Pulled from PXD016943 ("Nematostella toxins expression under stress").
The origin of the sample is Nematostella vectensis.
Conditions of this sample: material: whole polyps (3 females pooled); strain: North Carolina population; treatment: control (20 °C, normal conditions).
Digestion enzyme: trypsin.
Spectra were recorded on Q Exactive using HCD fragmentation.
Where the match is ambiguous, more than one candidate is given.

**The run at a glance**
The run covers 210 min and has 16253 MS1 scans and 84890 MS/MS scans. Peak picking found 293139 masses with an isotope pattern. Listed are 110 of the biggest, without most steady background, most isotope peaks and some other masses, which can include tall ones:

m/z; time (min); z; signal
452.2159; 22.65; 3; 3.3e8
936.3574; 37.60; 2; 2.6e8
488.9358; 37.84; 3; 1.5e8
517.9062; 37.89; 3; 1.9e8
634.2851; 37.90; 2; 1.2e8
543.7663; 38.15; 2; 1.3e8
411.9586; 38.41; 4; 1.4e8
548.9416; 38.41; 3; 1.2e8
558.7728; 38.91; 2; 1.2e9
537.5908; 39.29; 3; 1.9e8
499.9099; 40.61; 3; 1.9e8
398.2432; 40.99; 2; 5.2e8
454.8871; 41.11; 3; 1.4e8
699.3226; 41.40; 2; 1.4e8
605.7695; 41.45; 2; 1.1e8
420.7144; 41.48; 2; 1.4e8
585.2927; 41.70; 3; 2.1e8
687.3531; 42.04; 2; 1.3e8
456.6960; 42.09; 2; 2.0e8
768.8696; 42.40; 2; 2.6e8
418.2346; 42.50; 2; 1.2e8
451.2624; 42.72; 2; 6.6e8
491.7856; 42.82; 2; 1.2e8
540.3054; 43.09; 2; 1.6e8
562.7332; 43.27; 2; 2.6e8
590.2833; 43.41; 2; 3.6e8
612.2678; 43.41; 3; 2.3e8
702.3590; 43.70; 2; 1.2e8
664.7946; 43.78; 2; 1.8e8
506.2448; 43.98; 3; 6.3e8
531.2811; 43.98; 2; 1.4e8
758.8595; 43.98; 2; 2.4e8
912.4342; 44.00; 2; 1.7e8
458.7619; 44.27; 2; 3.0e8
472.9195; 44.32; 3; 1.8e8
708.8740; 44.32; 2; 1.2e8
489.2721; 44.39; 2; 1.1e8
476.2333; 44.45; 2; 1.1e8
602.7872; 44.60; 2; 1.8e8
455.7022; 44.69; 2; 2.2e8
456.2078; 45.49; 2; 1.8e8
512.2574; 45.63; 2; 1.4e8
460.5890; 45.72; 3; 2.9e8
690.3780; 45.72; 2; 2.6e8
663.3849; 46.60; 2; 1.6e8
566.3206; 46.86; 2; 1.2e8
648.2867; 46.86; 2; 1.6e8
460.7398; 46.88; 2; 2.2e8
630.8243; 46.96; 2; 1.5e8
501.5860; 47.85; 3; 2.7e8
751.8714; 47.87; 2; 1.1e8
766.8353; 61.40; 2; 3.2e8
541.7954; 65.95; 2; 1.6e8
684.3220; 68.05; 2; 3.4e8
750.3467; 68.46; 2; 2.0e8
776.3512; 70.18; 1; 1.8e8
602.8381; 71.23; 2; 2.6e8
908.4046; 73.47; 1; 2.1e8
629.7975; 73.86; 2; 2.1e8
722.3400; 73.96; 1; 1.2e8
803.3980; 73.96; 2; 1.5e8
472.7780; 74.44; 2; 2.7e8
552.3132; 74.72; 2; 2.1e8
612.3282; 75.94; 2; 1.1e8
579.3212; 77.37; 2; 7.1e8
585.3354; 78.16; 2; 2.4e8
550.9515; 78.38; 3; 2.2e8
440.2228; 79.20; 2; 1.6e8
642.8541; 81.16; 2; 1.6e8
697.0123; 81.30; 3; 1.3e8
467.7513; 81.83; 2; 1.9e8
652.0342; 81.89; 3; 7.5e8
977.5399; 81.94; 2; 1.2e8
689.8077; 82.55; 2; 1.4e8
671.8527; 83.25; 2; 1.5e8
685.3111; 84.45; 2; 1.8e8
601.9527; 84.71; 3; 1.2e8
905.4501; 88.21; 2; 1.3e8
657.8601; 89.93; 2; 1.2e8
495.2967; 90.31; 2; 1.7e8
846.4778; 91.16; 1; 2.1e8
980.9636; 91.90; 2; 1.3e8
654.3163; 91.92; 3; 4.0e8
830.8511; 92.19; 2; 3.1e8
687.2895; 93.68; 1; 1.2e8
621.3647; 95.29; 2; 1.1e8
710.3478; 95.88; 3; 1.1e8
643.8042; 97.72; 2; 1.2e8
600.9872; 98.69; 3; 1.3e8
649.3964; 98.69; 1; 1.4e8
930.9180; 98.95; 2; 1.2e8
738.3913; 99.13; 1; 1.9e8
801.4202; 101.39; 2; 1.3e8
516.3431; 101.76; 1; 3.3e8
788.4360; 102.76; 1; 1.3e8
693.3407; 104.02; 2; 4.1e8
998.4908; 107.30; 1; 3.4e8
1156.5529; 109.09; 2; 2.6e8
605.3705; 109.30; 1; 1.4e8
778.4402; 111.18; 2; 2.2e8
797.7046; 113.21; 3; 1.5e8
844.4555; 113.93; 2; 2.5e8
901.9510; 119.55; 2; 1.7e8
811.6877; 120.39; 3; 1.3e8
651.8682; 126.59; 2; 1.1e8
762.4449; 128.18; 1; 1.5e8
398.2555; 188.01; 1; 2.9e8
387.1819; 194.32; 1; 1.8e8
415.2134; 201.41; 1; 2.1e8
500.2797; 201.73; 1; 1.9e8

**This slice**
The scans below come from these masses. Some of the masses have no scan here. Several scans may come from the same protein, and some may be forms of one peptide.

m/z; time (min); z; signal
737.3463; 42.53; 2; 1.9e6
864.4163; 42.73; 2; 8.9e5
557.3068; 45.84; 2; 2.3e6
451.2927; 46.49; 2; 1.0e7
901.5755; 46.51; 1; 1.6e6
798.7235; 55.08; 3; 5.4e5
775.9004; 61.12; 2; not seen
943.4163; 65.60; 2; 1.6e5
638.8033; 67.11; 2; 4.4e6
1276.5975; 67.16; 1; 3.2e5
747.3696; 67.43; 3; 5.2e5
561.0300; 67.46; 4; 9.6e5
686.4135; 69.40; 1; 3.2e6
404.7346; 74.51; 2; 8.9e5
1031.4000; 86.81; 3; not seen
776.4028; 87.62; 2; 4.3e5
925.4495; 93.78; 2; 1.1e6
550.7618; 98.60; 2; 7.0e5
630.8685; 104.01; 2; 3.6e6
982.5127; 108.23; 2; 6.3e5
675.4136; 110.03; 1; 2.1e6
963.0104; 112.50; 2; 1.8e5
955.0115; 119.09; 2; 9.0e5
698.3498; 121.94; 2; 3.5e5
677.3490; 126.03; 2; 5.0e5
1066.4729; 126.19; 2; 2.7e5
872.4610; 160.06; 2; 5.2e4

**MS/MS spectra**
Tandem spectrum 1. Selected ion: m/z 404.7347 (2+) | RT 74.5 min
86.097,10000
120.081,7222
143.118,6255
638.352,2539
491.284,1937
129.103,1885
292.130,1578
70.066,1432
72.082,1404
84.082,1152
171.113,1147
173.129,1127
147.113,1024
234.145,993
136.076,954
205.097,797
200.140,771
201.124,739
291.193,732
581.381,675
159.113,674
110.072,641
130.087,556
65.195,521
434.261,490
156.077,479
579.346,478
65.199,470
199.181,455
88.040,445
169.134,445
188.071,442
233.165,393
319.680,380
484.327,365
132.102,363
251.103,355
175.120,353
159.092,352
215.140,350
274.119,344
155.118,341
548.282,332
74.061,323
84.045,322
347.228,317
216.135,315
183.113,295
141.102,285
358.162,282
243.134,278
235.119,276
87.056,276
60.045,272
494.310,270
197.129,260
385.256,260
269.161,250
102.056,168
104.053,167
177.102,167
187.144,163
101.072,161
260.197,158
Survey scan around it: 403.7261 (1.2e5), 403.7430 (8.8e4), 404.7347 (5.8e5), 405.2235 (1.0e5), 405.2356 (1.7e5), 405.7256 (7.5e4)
Top hit: GLFGSLSK
Match confidence: confident
Could also be: n/a
Ion assignments: imm(S) at 60.045, imm(K-NH3) at 84.082, imm(L/I) at 86.097, imm(F) at 120.081, y1-H2O at 129.103, y1-NH3 at 130.087, a2 at 143.118, y1 at 147.113, b2 at 171.113, int. SL-CO at 173.129, int. FG-CO at 177.102, int. SL-H2O at 183.113, int. SL at 201.124, int. FG at 205.097, y2-H2O at 216.135, y2 at 234.145, int. FGS-H2O at 274.119, int. FGS at 292.130, y6++ at 319.680, y3 at 347.228, y4 at 434.261, y5 at 491.284, y6 at 638.352

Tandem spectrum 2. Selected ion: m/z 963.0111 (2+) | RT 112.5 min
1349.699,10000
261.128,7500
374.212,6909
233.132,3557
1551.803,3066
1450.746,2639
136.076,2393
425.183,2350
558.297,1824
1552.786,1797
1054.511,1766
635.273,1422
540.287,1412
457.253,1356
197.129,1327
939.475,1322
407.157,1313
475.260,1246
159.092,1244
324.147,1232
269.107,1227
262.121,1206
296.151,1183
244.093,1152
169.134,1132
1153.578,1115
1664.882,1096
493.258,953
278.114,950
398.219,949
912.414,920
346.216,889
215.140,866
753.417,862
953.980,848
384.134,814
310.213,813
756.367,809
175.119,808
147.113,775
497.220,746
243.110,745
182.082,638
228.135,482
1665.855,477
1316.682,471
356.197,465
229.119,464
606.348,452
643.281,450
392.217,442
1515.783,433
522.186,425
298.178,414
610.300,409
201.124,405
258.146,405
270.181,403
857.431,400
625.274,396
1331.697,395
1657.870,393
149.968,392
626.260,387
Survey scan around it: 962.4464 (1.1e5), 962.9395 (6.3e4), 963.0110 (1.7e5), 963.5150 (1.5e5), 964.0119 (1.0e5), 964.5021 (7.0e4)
Top hit: M[+15.9949]LLTTPVVDGEFLTGSTK
Match confidence: confident
Could also be: n/a
Ion assignments: y1 at 147.113, b2-CH4SO at 197.129, int. LT at 215.140, a2 at 233.132, b2 at 261.128, int. TPV at 298.178, b3-CH4SO at 310.213, a3 at 346.216, b3 at 374.212, y4 at 392.217, b4-H2O at 457.253, b4 at 475.260, y5 at 493.258, b5-H2O at 558.297, y6 at 606.348, y7 at 753.417, y9 at 939.475, y10 at 1054.511, y11 at 1153.578, y13-H2O at 1331.697, y13 at 1349.699, y14 at 1450.746, b14-H2O at 1515.783, y15 at 1551.803, y16 at 1664.882
Likely interfering peptide: MHDLIDNGVTVVENLEK/2 at m/z 963.49, with b2 at 269.107, b3 at 384.134, b4 at 497.220, b5 at 610.300, y12 at 1316.682, y15 at 1657.870

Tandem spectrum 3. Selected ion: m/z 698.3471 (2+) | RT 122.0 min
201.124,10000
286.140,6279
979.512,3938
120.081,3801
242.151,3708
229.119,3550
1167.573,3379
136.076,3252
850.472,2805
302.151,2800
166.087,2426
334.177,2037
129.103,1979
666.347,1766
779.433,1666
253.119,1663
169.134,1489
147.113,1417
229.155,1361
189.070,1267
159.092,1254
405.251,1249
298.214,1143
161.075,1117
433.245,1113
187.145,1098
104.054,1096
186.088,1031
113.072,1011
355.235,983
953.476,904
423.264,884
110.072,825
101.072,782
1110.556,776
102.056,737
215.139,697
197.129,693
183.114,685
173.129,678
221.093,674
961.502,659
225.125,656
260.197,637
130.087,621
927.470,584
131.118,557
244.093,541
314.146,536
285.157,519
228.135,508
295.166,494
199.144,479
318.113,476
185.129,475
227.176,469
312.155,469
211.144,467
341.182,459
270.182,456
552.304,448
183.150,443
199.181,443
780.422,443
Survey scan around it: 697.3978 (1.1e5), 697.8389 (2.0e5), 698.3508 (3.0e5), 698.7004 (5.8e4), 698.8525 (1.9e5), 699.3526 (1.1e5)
Top hit: DLGMEALNEYLK
Match confidence: confident
Could also be: n/a
Ion assignments: imm(E) at 102.056, imm(M) at 104.054, y1-H2O at 129.103, y1-NH3 at 130.087, imm(Y) at 136.076, y1 at 147.113, int. GM-CO at 161.075, int. AL at 185.129, int. GM at 189.070, a2 at 201.124, int. LN at 228.135, b2 at 229.119, int. NE at 244.093, y2 at 260.197, b3 at 286.140, int. GME at 318.113, y3-H2O at 405.251, y3 at 423.264, y4 at 552.304, y5 at 666.347, y6 at 779.433, y7 at 850.472, y8-H2O at 961.502, y8 at 979.512, y9 at 1110.556, y10 at 1167.573

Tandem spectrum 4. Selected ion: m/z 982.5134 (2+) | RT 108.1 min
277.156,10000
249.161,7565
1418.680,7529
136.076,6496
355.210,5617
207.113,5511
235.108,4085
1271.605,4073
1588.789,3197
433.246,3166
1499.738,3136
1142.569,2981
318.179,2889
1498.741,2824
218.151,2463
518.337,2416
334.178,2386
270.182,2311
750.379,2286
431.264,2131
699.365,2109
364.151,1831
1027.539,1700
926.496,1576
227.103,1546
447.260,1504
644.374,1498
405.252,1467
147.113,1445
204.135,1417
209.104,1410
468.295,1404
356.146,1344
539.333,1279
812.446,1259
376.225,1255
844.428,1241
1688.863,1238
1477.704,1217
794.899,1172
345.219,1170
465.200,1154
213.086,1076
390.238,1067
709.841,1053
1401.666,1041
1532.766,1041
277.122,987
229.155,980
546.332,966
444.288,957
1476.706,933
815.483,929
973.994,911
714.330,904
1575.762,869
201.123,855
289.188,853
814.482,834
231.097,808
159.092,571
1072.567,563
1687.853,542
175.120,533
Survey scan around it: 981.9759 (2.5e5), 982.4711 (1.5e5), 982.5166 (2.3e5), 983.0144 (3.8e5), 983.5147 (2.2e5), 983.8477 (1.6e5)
Top hit: YLVGLFEDTNLC[+57.0215]AIHAK
Match confidence: confident
Could also be: n/a
Ion assignments: imm(Y) at 136.076, y1 at 147.113, y2-NH3 at 201.123, int. HA at 209.104, y2 at 218.151, a2 at 249.161, int. LVG at 270.182, int. FE at 277.122, b2 at 277.156, y3 at 355.210, b3 at 376.225, a4 at 405.252, b4 at 433.246, y4 at 468.295, a5 at 518.337, y5 at 539.333, b5 at 546.332, y6 at 699.365, y12++ at 709.841, y14++ at 794.899, y7 at 812.446, y15++ at 844.428, y8 at 926.496, parent-NH3++ at 973.994, y9 at 1027.539, y10 at 1142.569, y11 at 1271.605, y12-NH3 at 1401.666, y12 at 1418.680, y14 at 1588.789, y15 at 1687.853

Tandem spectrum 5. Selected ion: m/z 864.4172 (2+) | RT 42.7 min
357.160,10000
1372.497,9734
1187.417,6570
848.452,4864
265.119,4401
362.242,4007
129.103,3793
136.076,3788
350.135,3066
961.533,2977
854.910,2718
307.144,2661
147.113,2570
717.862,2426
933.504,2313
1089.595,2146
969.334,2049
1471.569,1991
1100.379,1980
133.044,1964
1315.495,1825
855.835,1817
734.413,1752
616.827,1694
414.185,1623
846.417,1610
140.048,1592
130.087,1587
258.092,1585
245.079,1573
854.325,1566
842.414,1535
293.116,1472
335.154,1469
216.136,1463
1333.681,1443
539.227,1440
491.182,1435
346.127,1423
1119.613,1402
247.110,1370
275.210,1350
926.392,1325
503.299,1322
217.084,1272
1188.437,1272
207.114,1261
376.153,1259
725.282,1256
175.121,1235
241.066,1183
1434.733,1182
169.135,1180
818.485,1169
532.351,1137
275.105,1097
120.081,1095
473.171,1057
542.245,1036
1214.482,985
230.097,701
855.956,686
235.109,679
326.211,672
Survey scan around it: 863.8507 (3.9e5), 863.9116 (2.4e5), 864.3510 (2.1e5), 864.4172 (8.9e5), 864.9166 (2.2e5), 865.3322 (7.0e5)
Top hit: EYTDEQLNSDAVSKK picked at isotope +1
Match confidence: confident
Could also be: n/a
Ion assignments: y1-H2O at 129.103, y1-NH3 at 130.087, imm(Y) at 136.076, y1 at 147.113, a2 at 265.119, b2-H2O at 275.105, y2 at 275.210, b2 at 293.116, int. TDE at 346.127, y3 at 362.242, b3-H2O at 376.153, b4-H2O at 491.182, y5 at 532.351, y13++ at 717.862, y7 at 734.413, y8 at 848.452, parent-H2O++ at 854.910, y9 at 961.533, y10 at 1089.595, y12 at 1333.681, y13 at 1434.733

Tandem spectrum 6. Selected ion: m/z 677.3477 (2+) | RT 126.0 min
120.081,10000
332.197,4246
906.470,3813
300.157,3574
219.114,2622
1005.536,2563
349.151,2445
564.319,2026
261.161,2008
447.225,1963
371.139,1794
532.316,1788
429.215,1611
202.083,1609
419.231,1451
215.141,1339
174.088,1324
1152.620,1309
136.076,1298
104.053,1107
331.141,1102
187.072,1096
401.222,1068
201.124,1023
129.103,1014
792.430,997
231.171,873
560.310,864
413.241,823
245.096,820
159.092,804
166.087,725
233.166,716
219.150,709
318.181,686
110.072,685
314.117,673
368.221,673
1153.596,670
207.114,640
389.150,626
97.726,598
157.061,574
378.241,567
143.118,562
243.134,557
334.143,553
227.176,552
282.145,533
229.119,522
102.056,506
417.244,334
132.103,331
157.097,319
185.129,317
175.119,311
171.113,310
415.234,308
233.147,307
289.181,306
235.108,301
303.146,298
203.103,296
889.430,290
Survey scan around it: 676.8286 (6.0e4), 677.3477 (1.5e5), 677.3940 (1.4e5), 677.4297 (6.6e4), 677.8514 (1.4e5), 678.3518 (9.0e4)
Top hit: NSFVNDIFERI
Match confidence: confident
Could also be: n/a
Ion assignments: imm(E) at 102.056, imm(F) at 120.081, y1 at 132.103, a2 at 174.088, b2 at 202.083, b3-H2O at 331.141, b3 at 349.151, y3 at 417.244, y4 at 564.319, y6 at 792.430, y7-NH3 at 889.430, y7 at 906.470, y8 at 1005.536, y9 at 1152.620

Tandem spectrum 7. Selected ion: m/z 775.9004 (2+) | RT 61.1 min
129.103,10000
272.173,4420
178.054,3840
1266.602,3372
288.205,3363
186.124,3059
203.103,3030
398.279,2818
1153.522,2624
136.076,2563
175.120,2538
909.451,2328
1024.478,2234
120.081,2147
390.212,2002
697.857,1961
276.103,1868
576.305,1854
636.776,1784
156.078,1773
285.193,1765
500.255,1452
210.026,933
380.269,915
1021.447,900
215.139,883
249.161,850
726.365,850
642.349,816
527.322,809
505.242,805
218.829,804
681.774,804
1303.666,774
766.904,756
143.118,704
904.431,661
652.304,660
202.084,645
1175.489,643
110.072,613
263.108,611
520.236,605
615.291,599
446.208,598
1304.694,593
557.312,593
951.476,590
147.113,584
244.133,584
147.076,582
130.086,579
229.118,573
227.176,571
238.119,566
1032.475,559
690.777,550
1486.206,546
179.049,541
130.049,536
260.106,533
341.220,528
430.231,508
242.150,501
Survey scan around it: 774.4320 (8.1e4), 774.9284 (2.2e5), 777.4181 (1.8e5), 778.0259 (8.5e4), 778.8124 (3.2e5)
Top hit: VGKLEDGTVFDTNR
Match confidence: confident
Could also be: n/a
Ion assignments: imm(F) at 120.081, a2 at 129.103, y1 at 175.120, int. GK at 186.124, b3 at 285.193, b4-H2O at 380.269, y3 at 390.212, b4 at 398.279, y4 at 505.242, b5 at 527.322, b6 at 642.349, y5 at 652.304, y12++ at 697.857, y13++ at 726.365, parent-H2O++ at 766.904, y8 at 909.451, y9 at 1024.478, y10 at 1153.522, y11 at 1266.602

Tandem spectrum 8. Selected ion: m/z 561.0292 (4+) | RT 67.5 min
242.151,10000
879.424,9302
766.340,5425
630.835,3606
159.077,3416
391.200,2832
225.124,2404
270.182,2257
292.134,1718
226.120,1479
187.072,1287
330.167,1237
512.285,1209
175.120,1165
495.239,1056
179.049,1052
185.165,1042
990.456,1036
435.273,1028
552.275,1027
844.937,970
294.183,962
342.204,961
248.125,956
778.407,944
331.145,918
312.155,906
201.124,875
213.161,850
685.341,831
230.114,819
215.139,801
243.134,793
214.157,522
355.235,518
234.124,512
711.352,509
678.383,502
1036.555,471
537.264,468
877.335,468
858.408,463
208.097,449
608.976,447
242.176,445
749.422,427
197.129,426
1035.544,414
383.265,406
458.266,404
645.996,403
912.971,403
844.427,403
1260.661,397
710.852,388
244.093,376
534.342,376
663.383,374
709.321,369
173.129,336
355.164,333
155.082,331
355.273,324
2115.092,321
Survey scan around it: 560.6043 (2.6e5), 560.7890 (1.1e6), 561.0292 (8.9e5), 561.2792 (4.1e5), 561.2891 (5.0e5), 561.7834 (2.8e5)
Top hit: DATQHGPIC[+57.0215]PQEKDEVFIR picked at isotope +1
Match confidence: confident
Could also be: n/a
Ion assignments: a2 at 159.077, y1 at 175.120, b2 at 187.072, y3 at 435.273, y4 at 534.342, y15+++ at 608.976, y10++ at 630.835, y5 at 663.383, y17+++ at 685.341, y11++ at 710.852, y11++ 13C at 711.352, y6 at 778.407, y14++ at 844.427, y15++ at 912.971, y8 at 1035.544, y8 13C at 1036.555, y10 at 1260.661

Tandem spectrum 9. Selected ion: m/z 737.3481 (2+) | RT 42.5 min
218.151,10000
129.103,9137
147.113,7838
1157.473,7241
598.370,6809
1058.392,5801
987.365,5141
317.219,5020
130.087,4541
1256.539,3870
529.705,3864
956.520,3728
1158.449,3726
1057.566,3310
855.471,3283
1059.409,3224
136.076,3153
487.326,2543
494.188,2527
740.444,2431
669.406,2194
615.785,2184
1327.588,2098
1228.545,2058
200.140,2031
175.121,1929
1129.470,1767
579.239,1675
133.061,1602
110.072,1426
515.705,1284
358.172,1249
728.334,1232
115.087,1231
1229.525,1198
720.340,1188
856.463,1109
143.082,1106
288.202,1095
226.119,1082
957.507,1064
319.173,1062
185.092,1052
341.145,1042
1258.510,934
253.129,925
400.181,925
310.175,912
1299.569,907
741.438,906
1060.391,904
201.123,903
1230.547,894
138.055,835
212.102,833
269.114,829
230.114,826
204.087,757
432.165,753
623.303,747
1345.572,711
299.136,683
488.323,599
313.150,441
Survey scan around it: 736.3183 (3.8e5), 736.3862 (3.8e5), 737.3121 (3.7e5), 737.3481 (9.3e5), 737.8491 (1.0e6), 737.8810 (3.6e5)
Top hit: C[+57.0215]RDGYYGDAVVAK
Match confidence: confident
Could also be: n/a
Ion assignments: y1-H2O at 129.103, y1-NH3 at 130.087, imm(Y) at 136.076, y1 at 147.113, y2-H2O at 200.140, y2-NH3 at 201.123, y2 at 218.151, y3 at 317.219, b3 at 432.165, y5 at 487.326, b8++ at 494.188, b9++ at 529.705, b10++ at 579.239, parent-H2O++ at 728.334, b8 at 987.365, a10 at 1129.470, b10 at 1157.473, a11 at 1228.545, b11 at 1256.539, b12 at 1327.588

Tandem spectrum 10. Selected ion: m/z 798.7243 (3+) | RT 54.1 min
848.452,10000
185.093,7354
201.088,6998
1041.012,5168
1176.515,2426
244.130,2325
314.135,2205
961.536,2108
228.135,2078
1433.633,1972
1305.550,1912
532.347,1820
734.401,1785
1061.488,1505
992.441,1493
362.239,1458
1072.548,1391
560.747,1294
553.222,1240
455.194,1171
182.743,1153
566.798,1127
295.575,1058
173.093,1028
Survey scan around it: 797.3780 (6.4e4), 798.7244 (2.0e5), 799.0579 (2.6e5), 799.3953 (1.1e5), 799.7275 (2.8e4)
Top hit: [+42.0106]-AAEPTREYTDEQLNSDAVSKK
Match confidence: confident
Could also be: n/a
Ion assignments: int. AE-CO at 173.093, b2 at 185.093, int. AE at 201.088, int. LN at 228.135, b3 at 314.135, y3 at 362.239, y5 at 532.347, y7 at 734.401, y8 at 848.452, y9 at 961.536, y18++ at 1041.012, b9 at 1061.488, y10-NH3 at 1072.548, b10 at 1176.515, b11 at 1305.550, b12 at 1433.633

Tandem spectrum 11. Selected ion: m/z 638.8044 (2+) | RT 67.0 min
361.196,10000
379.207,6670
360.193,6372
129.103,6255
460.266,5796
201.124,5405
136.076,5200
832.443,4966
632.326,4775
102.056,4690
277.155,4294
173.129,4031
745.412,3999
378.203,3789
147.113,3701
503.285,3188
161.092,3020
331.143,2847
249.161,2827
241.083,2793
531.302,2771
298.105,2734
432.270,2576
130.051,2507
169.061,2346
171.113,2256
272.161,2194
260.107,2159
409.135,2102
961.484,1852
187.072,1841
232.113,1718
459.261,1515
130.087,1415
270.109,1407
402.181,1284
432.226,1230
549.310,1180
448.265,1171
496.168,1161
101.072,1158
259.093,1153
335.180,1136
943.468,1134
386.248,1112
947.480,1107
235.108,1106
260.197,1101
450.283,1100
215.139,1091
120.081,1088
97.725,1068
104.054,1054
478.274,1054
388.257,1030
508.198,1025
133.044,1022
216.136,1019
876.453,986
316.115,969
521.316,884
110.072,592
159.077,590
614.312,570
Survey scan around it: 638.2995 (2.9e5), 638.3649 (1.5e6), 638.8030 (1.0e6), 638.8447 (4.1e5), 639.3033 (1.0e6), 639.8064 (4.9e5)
Top hit: EGEESLEDQLK
Match confidence: confident
Could also be: n/a
Ion assignments: imm(Q) at 101.072, a1 at 102.056, y1-H2O at 129.103, y1-NH3 at 130.087, y1 at 147.113, a2 at 159.077, b2-H2O at 169.061, b2 at 187.072, y2 at 260.197, b3-H2O at 298.105, b3 at 316.115, y3 at 388.257, y4 at 503.285, y5-H2O at 614.312, y5 at 632.326, y6 at 745.412, y7 at 832.443, y8-H2O at 943.468, y8 at 961.484

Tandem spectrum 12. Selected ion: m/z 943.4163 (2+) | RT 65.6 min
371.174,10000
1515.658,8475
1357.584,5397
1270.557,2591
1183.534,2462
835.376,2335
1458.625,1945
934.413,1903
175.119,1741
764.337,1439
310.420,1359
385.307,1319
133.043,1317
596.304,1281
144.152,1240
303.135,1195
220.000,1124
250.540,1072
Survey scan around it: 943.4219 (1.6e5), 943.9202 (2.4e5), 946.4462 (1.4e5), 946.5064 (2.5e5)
Top hit: C[+57.0215]PLGTSSNSFASEC[+57.0215]NVR
Match confidence: confident
Could also be: n/a
Ion assignments: a1 at 133.043, y1 at 175.119, b3 at 371.174, y6 at 764.337, y7 at 835.376, parent-H2O++ at 934.413, y10 at 1183.534, y11 at 1270.557, y12 at 1357.584, y13 at 1458.625, y14 at 1515.658

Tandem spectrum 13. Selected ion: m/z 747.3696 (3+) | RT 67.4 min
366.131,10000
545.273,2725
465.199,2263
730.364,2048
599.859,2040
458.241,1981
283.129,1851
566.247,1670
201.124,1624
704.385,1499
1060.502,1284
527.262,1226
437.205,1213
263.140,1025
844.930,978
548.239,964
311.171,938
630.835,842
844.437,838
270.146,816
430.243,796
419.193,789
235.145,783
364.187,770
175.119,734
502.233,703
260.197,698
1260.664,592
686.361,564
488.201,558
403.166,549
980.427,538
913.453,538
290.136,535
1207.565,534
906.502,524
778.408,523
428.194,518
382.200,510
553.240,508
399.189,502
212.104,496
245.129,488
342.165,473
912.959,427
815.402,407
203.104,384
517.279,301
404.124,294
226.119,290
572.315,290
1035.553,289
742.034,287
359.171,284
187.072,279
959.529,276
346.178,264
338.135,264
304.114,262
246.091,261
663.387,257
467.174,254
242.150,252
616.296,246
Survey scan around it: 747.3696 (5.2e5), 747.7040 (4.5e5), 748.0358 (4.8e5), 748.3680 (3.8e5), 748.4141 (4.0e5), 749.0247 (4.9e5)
Top hit: DATQHGPIC[+57.0215]PQEKDEVFIR
Match confidence: fairly confident
Could also be: n/a
Ion assignments: y1 at 175.119, b2 at 187.072, b5 at 553.240, y10++ at 630.835, y5 at 663.387, y6 at 778.408, y14++ at 844.437, y7 at 906.502, y15++ at 912.959, y15++ 13C at 913.453, b9 at 980.427, y8 at 1035.553, y10 at 1260.664

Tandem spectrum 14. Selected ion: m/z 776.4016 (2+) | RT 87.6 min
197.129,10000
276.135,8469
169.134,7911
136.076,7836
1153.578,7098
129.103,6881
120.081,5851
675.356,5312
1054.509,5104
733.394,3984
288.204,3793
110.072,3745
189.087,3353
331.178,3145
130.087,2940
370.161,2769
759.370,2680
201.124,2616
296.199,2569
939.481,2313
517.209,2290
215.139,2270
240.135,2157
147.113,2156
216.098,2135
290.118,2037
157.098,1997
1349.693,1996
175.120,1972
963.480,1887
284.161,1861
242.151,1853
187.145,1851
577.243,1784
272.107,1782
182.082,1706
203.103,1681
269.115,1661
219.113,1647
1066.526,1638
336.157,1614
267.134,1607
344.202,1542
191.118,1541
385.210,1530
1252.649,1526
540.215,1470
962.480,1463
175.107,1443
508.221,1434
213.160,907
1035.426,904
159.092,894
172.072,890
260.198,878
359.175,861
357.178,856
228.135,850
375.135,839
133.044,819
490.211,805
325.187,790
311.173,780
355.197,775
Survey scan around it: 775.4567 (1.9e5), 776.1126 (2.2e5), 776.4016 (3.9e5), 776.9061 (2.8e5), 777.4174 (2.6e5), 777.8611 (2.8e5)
Relative to scan 2, this peptide measures about 373.22 Da lighter. The peaks in common include scan 2's y1, y9, y10, y11 and y13.
Top hit: TTPVVDGEFLTGSTK
Match confidence: fairly confident
Could also be: n/a
Ion assignments: imm(F) at 120.081, y1-H2O at 129.103, y1-NH3 at 130.087, y1 at 147.113, a2 at 175.107, b2 at 203.103, int. PVV at 296.199, y13++ at 675.356, y9 at 939.481, y10 at 1054.509, y11 at 1153.578, y12 at 1252.649, y13 at 1349.693

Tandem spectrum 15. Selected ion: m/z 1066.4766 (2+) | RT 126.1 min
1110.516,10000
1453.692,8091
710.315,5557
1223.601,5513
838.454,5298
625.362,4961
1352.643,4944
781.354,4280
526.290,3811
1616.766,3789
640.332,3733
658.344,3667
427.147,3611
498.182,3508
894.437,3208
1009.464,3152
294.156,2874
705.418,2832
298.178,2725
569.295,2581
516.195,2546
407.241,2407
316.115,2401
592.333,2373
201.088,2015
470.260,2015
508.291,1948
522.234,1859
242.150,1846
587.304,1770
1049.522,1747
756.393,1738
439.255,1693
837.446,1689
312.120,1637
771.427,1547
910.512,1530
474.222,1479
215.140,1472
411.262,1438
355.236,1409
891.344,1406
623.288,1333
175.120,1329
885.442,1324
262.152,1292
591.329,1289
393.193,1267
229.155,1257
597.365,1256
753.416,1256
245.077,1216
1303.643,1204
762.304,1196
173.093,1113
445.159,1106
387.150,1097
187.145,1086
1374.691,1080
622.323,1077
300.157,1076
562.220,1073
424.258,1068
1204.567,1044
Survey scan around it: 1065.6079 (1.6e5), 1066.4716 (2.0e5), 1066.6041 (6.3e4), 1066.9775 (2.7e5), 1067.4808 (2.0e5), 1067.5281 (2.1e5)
Top hit: EAEDAYTEITDLASTEMSR
Match confidence: confident
Could also be: n/a
Ion assignments: a2 at 173.093, y1 at 175.120, int. IT-CO at 187.145, b2 at 201.088, int. IT at 215.140, int. ED at 245.077, y2 at 262.152, int. DLA at 300.157, b3-H2O at 312.120, int. AED at 316.115, int. AEDA at 387.150, y3 at 393.193, b4-H2O at 427.147, b4 at 445.159, b5-H2O at 498.182, b5 at 516.195, y4 at 522.234, y5 at 623.288, y6 at 710.315, b7-H2O at 762.304, y7 at 781.354, b8-H2O at 891.344, y8 at 894.437, y9 at 1009.464, y10 at 1110.516, y11 at 1223.601, y12 at 1352.643, y13 at 1453.692, y14 at 1616.766

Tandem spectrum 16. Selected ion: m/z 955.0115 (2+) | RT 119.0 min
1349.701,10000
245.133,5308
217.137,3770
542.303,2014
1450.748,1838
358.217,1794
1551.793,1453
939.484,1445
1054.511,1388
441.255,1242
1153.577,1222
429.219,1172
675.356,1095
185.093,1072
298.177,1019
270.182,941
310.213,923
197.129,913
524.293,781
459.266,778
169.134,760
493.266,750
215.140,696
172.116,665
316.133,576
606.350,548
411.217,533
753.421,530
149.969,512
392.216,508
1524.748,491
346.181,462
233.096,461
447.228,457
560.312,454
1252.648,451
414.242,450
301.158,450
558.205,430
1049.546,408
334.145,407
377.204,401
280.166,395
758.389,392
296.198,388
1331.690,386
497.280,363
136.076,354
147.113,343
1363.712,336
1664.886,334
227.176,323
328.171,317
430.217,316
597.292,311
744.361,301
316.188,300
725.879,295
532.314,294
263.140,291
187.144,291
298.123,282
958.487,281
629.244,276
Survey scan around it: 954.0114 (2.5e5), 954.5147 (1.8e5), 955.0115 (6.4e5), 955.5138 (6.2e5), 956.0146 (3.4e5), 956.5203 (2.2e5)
Compared with scan 2, this peptide measures about 16.00 Da lighter. Shared peaks include that scan's y7, y9, y10, y11, y13, y14, y15 and y16. Shifted by that mass: scan 2's b2 to 245.133, b3 to 358.217, b4 to 459.266.
Top hit: MLLTTPVVDGEFLTGSTK
Match confidence: confident
Could also be: n/a
Ion assignments: y1 at 147.113, int. PV-CO at 169.134, int. LT-CO at 187.144, int. PV at 197.129, int. LT at 215.140, a2 at 217.137, int. LL at 227.176, b2 at 245.133, int. TPV-H2O at 280.166, int. PVV at 296.198, int. TPV at 298.177, int. LTT at 316.188, b3 at 358.217, y4 at 392.216, b4-H2O at 441.255, int. GEFL at 447.228, b4 at 459.266, y5 at 493.266, b5-H2O at 542.303, b5 at 560.312, int. PVVDGE at 597.292, y6 at 606.350, y13++ at 675.356, y14++ at 725.879, y7 at 753.421, y9 at 939.484, y10 at 1054.511, y11 at 1153.577, y12 at 1252.648, y13-H2O at 1331.690, y13 at 1349.701, y14 at 1450.748, y15 at 1551.793, y16 at 1664.886

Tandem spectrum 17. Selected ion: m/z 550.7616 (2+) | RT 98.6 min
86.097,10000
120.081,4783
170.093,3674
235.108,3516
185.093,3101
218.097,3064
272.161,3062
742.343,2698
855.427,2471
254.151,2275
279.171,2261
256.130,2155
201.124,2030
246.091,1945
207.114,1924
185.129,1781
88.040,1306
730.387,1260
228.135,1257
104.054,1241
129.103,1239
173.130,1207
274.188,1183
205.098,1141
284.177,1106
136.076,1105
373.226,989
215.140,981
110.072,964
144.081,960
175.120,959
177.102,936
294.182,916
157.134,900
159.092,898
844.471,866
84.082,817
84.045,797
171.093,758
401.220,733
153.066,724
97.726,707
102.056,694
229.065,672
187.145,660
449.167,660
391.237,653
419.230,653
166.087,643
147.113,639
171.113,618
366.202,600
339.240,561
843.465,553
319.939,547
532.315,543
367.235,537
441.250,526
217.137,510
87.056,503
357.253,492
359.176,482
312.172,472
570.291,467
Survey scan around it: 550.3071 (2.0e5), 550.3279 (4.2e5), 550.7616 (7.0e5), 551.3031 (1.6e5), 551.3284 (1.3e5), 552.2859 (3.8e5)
Top hit: NMIGDEFFK
Match confidence: confident
Could also be: n/a
Ion assignments: imm(E-H2O) at 84.045, imm(K-NH3) at 84.082, imm(L/I) at 86.097, a1 at 87.056, imm(D) at 88.040, imm(E) at 102.056, imm(M) at 104.054, imm(F) at 120.081, y1-H2O at 129.103, y1 at 147.113, a2 at 218.097, b2-NH3 at 229.065, b2 at 246.091, y2 at 294.182, b3 at 359.176, y3 at 441.250, int. GDEF at 449.167, y4 at 570.291, y6 at 742.343, y7 at 855.427

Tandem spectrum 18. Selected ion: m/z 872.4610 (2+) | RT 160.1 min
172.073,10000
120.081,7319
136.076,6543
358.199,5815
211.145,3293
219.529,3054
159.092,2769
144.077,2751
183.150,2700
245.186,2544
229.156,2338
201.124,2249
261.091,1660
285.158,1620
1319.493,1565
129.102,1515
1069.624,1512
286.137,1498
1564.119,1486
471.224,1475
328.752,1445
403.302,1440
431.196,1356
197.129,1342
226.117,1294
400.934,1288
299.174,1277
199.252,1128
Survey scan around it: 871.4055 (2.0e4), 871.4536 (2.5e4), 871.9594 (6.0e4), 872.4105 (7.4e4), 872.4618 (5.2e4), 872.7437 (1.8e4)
Top hit: unknown

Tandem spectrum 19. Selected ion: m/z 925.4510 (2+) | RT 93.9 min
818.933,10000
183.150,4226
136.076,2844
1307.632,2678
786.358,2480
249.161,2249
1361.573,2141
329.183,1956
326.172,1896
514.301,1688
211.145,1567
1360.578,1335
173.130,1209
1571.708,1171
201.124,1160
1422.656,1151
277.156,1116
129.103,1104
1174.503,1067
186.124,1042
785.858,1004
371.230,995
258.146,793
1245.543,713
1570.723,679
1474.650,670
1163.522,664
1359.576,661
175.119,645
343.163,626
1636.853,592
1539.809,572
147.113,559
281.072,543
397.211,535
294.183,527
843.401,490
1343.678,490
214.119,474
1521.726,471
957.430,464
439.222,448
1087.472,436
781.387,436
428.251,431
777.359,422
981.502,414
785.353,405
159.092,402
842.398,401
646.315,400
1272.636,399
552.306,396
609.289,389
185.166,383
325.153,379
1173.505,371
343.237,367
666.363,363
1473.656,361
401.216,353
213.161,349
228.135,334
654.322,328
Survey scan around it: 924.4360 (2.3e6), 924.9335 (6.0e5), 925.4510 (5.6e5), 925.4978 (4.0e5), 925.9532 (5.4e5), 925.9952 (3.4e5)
Top hit: SIQVDPNDTVDTLYNR
Match confidence: fairly confident
Could also be: n/a
Ion assignments: imm(Y) at 136.076, a2 at 173.130, y1 at 175.119, b2 at 201.124, b3 at 329.183, int. QVD at 343.163, b4 at 428.251, y11++ at 654.322, y5 at 666.363, y6 at 781.387, y8 at 981.502, y11 at 1307.632, y12 at 1422.656, y13 at 1521.726

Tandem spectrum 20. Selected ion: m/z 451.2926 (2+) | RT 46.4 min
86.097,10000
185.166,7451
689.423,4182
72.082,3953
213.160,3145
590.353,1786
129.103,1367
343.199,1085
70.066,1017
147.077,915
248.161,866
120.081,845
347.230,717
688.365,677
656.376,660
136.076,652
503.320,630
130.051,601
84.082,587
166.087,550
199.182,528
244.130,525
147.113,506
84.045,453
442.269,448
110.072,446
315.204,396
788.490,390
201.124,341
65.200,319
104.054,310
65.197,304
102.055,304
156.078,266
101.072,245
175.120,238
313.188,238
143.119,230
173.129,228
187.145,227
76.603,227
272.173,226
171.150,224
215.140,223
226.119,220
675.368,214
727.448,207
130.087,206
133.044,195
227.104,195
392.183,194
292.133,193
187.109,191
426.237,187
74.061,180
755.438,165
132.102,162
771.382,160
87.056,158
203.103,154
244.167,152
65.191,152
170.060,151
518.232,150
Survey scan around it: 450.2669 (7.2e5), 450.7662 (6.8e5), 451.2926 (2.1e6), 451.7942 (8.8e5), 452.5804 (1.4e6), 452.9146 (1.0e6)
Top hit: LVVSGVVTK
Match confidence: confident
Could also be: n/a
Ion assignments: imm(V) at 72.082, imm(T) at 74.061, imm(K-NH3) at 84.082, imm(L/I) at 86.097, y1-H2O at 129.103, y1-NH3 at 130.087, y1 at 147.113, int. VT-CO at 173.129, a2 at 185.166, int. VS at 187.109, int. VT at 201.124, b2 at 213.160, y4-NH3++ at 215.140, int. VSG-H2O at 226.119, int. VSG at 244.130, y2 at 248.161, int. VVSG at 343.199, y3 at 347.230, y5 at 503.320, y6 at 590.353, y7 at 689.423, y8 at 788.490

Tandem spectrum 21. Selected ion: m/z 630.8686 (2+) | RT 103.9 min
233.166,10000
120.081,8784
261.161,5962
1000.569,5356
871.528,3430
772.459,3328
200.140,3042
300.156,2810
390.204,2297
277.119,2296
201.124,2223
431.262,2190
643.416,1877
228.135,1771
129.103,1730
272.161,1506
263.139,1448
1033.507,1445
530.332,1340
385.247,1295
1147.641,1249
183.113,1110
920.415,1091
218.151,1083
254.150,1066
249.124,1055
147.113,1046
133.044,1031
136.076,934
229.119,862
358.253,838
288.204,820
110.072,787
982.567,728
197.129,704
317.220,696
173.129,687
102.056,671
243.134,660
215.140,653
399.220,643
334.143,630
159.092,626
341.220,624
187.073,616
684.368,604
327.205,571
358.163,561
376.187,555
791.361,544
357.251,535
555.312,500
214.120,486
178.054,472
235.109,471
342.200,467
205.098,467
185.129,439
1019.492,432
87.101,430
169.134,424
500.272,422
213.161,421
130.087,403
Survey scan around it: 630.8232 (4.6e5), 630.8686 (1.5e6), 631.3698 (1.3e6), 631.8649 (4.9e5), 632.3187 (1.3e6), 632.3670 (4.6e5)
Top hit: IFEVELVNVAK
Match confidence: confident
Could also be: n/a
Ion assignments: imm(E) at 102.056, imm(F) at 120.081, y1-H2O at 129.103, y1-NH3 at 130.087, y1 at 147.113, y2-H2O at 200.140, y2-NH3 at 201.124, int. LV at 213.161, int. VN at 214.120, int. EL-CO at 215.140, y2 at 218.151, int. EV at 229.119, a2 at 233.166, int. EL at 243.134, int. FE-CO at 249.124, b2 at 261.161, int. FE at 277.119, y3 at 317.220, int. LVN at 327.205, int. EVE at 358.163, int. FEV at 376.187, b3 at 390.204, y4 at 431.262, y5 at 530.332, y6 at 643.416, y7 at 772.459, y8 at 871.528, y9-H2O at 982.567, y9 at 1000.569, y10 at 1147.641

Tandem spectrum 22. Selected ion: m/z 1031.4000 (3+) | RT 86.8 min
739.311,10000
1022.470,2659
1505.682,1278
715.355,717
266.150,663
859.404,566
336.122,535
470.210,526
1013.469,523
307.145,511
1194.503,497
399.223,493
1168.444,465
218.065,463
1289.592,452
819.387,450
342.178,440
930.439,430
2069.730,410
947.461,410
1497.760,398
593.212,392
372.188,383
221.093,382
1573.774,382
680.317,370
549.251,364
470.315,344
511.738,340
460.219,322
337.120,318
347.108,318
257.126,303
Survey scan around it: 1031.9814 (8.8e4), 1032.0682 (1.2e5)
Top hit: EGYTGDQC[+57.0215]EQC[+57.0215]ADGYYGDPSVPGDYC[+57.0215]K picked at isotope +1
Match confidence: tentative
Could also be: n/a
Ion assignments: int. GY at 221.093, y2 at 307.145, int. DGY at 336.122, y3 at 470.210, y9++ at 511.738, y6 at 739.311, y9 at 1022.470, b18 at 2069.730

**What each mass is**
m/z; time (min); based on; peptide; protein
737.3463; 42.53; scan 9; C[+57.0215]RDGYYGDAVVAK; Laminin EGF-like domain-containing protein (A7SAG7)
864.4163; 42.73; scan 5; EYTDEQLNSDAVSKK picked at isotope +1; peptidylprolyl isomerase (A7SRS8)
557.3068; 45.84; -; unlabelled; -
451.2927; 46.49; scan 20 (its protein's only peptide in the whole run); LVVSGVVTK; Death-associated protein 1 (A7RHN6) (rests on one peptide)
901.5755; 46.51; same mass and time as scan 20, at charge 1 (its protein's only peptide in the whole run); LVVSGVVTK; Death-associated protein 1 (A7RHN6) (rests on one peptide)
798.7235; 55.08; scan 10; [+42.0106]-AAEPTREYTDEQLNSDAVSKK; peptidylprolyl isomerase (A7SRS8)
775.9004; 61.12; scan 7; VGKLEDGTVFDTNR; peptidylprolyl isomerase (A7SRS8)
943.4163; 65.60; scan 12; C[+57.0215]PLGTSSNSFASEC[+57.0215]NVR; Laminin EGF-like domain-containing protein (A7SAG7)
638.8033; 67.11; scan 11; EGEESLEDQLK; peptidylprolyl isomerase (A7SRS8)
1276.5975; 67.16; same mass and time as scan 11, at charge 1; EGEESLEDQLK; peptidylprolyl isomerase (A7SRS8)
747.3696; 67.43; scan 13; DATQHGPIC[+57.0215]PQEKDEVFIR; Carboxylesterase type B domain-containing protein (A7SIV4)
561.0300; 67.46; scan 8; DATQHGPIC[+57.0215]PQEKDEVFIR picked at isotope +1; Carboxylesterase type B domain-containing protein (A7SIV4)
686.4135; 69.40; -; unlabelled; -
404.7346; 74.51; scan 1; GLFGSLSK; PX domain-containing protein (A7SS20)
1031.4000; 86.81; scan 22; EGYTGDQC[+57.0215]EQC[+57.0215]ADGYYGDPSVPGDYC[+57.0215]K picked at isotope +1 (uncertain); Laminin EGF-like domain-containing protein (A7SAG7), if the peptide is right
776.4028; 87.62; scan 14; TTPVVDGEFLTGSTK; Carboxylesterase type B domain-containing protein (A7SIV4)
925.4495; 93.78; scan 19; SIQVDPNDTVDTLYNR; 10-formyltetrahydrofolate dehydrogenase (A7RQR3)
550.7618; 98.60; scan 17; NMIGDEFFK; PX domain-containing protein (A7SS20)
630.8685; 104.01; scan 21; IFEVELVNVAK; peptidylprolyl isomerase (A7SRS8)
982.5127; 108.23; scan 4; YLVGLFEDTNLC[+57.0215]AIHAK; Core Histone H2A/H2B/H3 domain-containing protein (A7S708)
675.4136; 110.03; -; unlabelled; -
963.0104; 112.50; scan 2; M[+15.9949]LLTTPVVDGEFLTGSTK; Carboxylesterase type B domain-containing protein (A7SIV4)
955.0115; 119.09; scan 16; MLLTTPVVDGEFLTGSTK; Carboxylesterase type B domain-containing protein (A7SIV4)
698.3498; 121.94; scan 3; DLGMEALNEYLK; 10-formyltetrahydrofolate dehydrogenase (A7RQR3)
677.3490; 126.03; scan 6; NSFVNDIFERI; Core Histone H2A/H2B/H3 domain-containing protein (A7S708)
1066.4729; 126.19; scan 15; EAEDAYTEITDLASTEMSR; PX domain-containing protein (A7SS20)
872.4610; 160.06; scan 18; unlabelled; -

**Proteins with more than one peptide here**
- Scans 1, 15 and 17: 3 peptides of PX domain-containing protein (NEMVEDRAFT_v1g247042, A7SS20). These scans cover residues 153-161, 203-210 and 364-382 of its 426 residues.
- Scans 2, 8, 13, 14 and 16: 3 peptides of Carboxylesterase type B domain-containing protein (NEMVEDRAFT_v1g119959, A7SIV4). These scans cover residues 58-76 and 281-298 of its 529 residues.
- Scans 3 and 19: 2 peptides of 10-formyltetrahydrofolate dehydrogenase (NEMVEDRAFT_v1g200699, A7RQR3). These scans cover residues 154-169 and 855-866 of its 874 residues.
- Scans 4 and 6: 2 peptides of Core Histone H2A/H2B/H3 domain-containing protein (NEMVEDRAFT_v1g229551, A7S708). These scans cover residues 100-116 and 158-168 of its 220 residues.
- Scans 5, 7, 10, 11 and 21: 5 peptides of peptidylprolyl isomerase (NEMVEDRAFT_v1g129106, A7SRS8). These scans cover residues 2-22, 74-84, 135-148 and 216-226 of its 226 residues.
- Scans 9 and 12: 2 peptides of Laminin EGF-like domain-containing protein (NEMVEDRAFT_v1g111045, A7SAG7). These scans cover residues 56-72 and 149-161 of its 208 residues. Scan 22 may belong here too.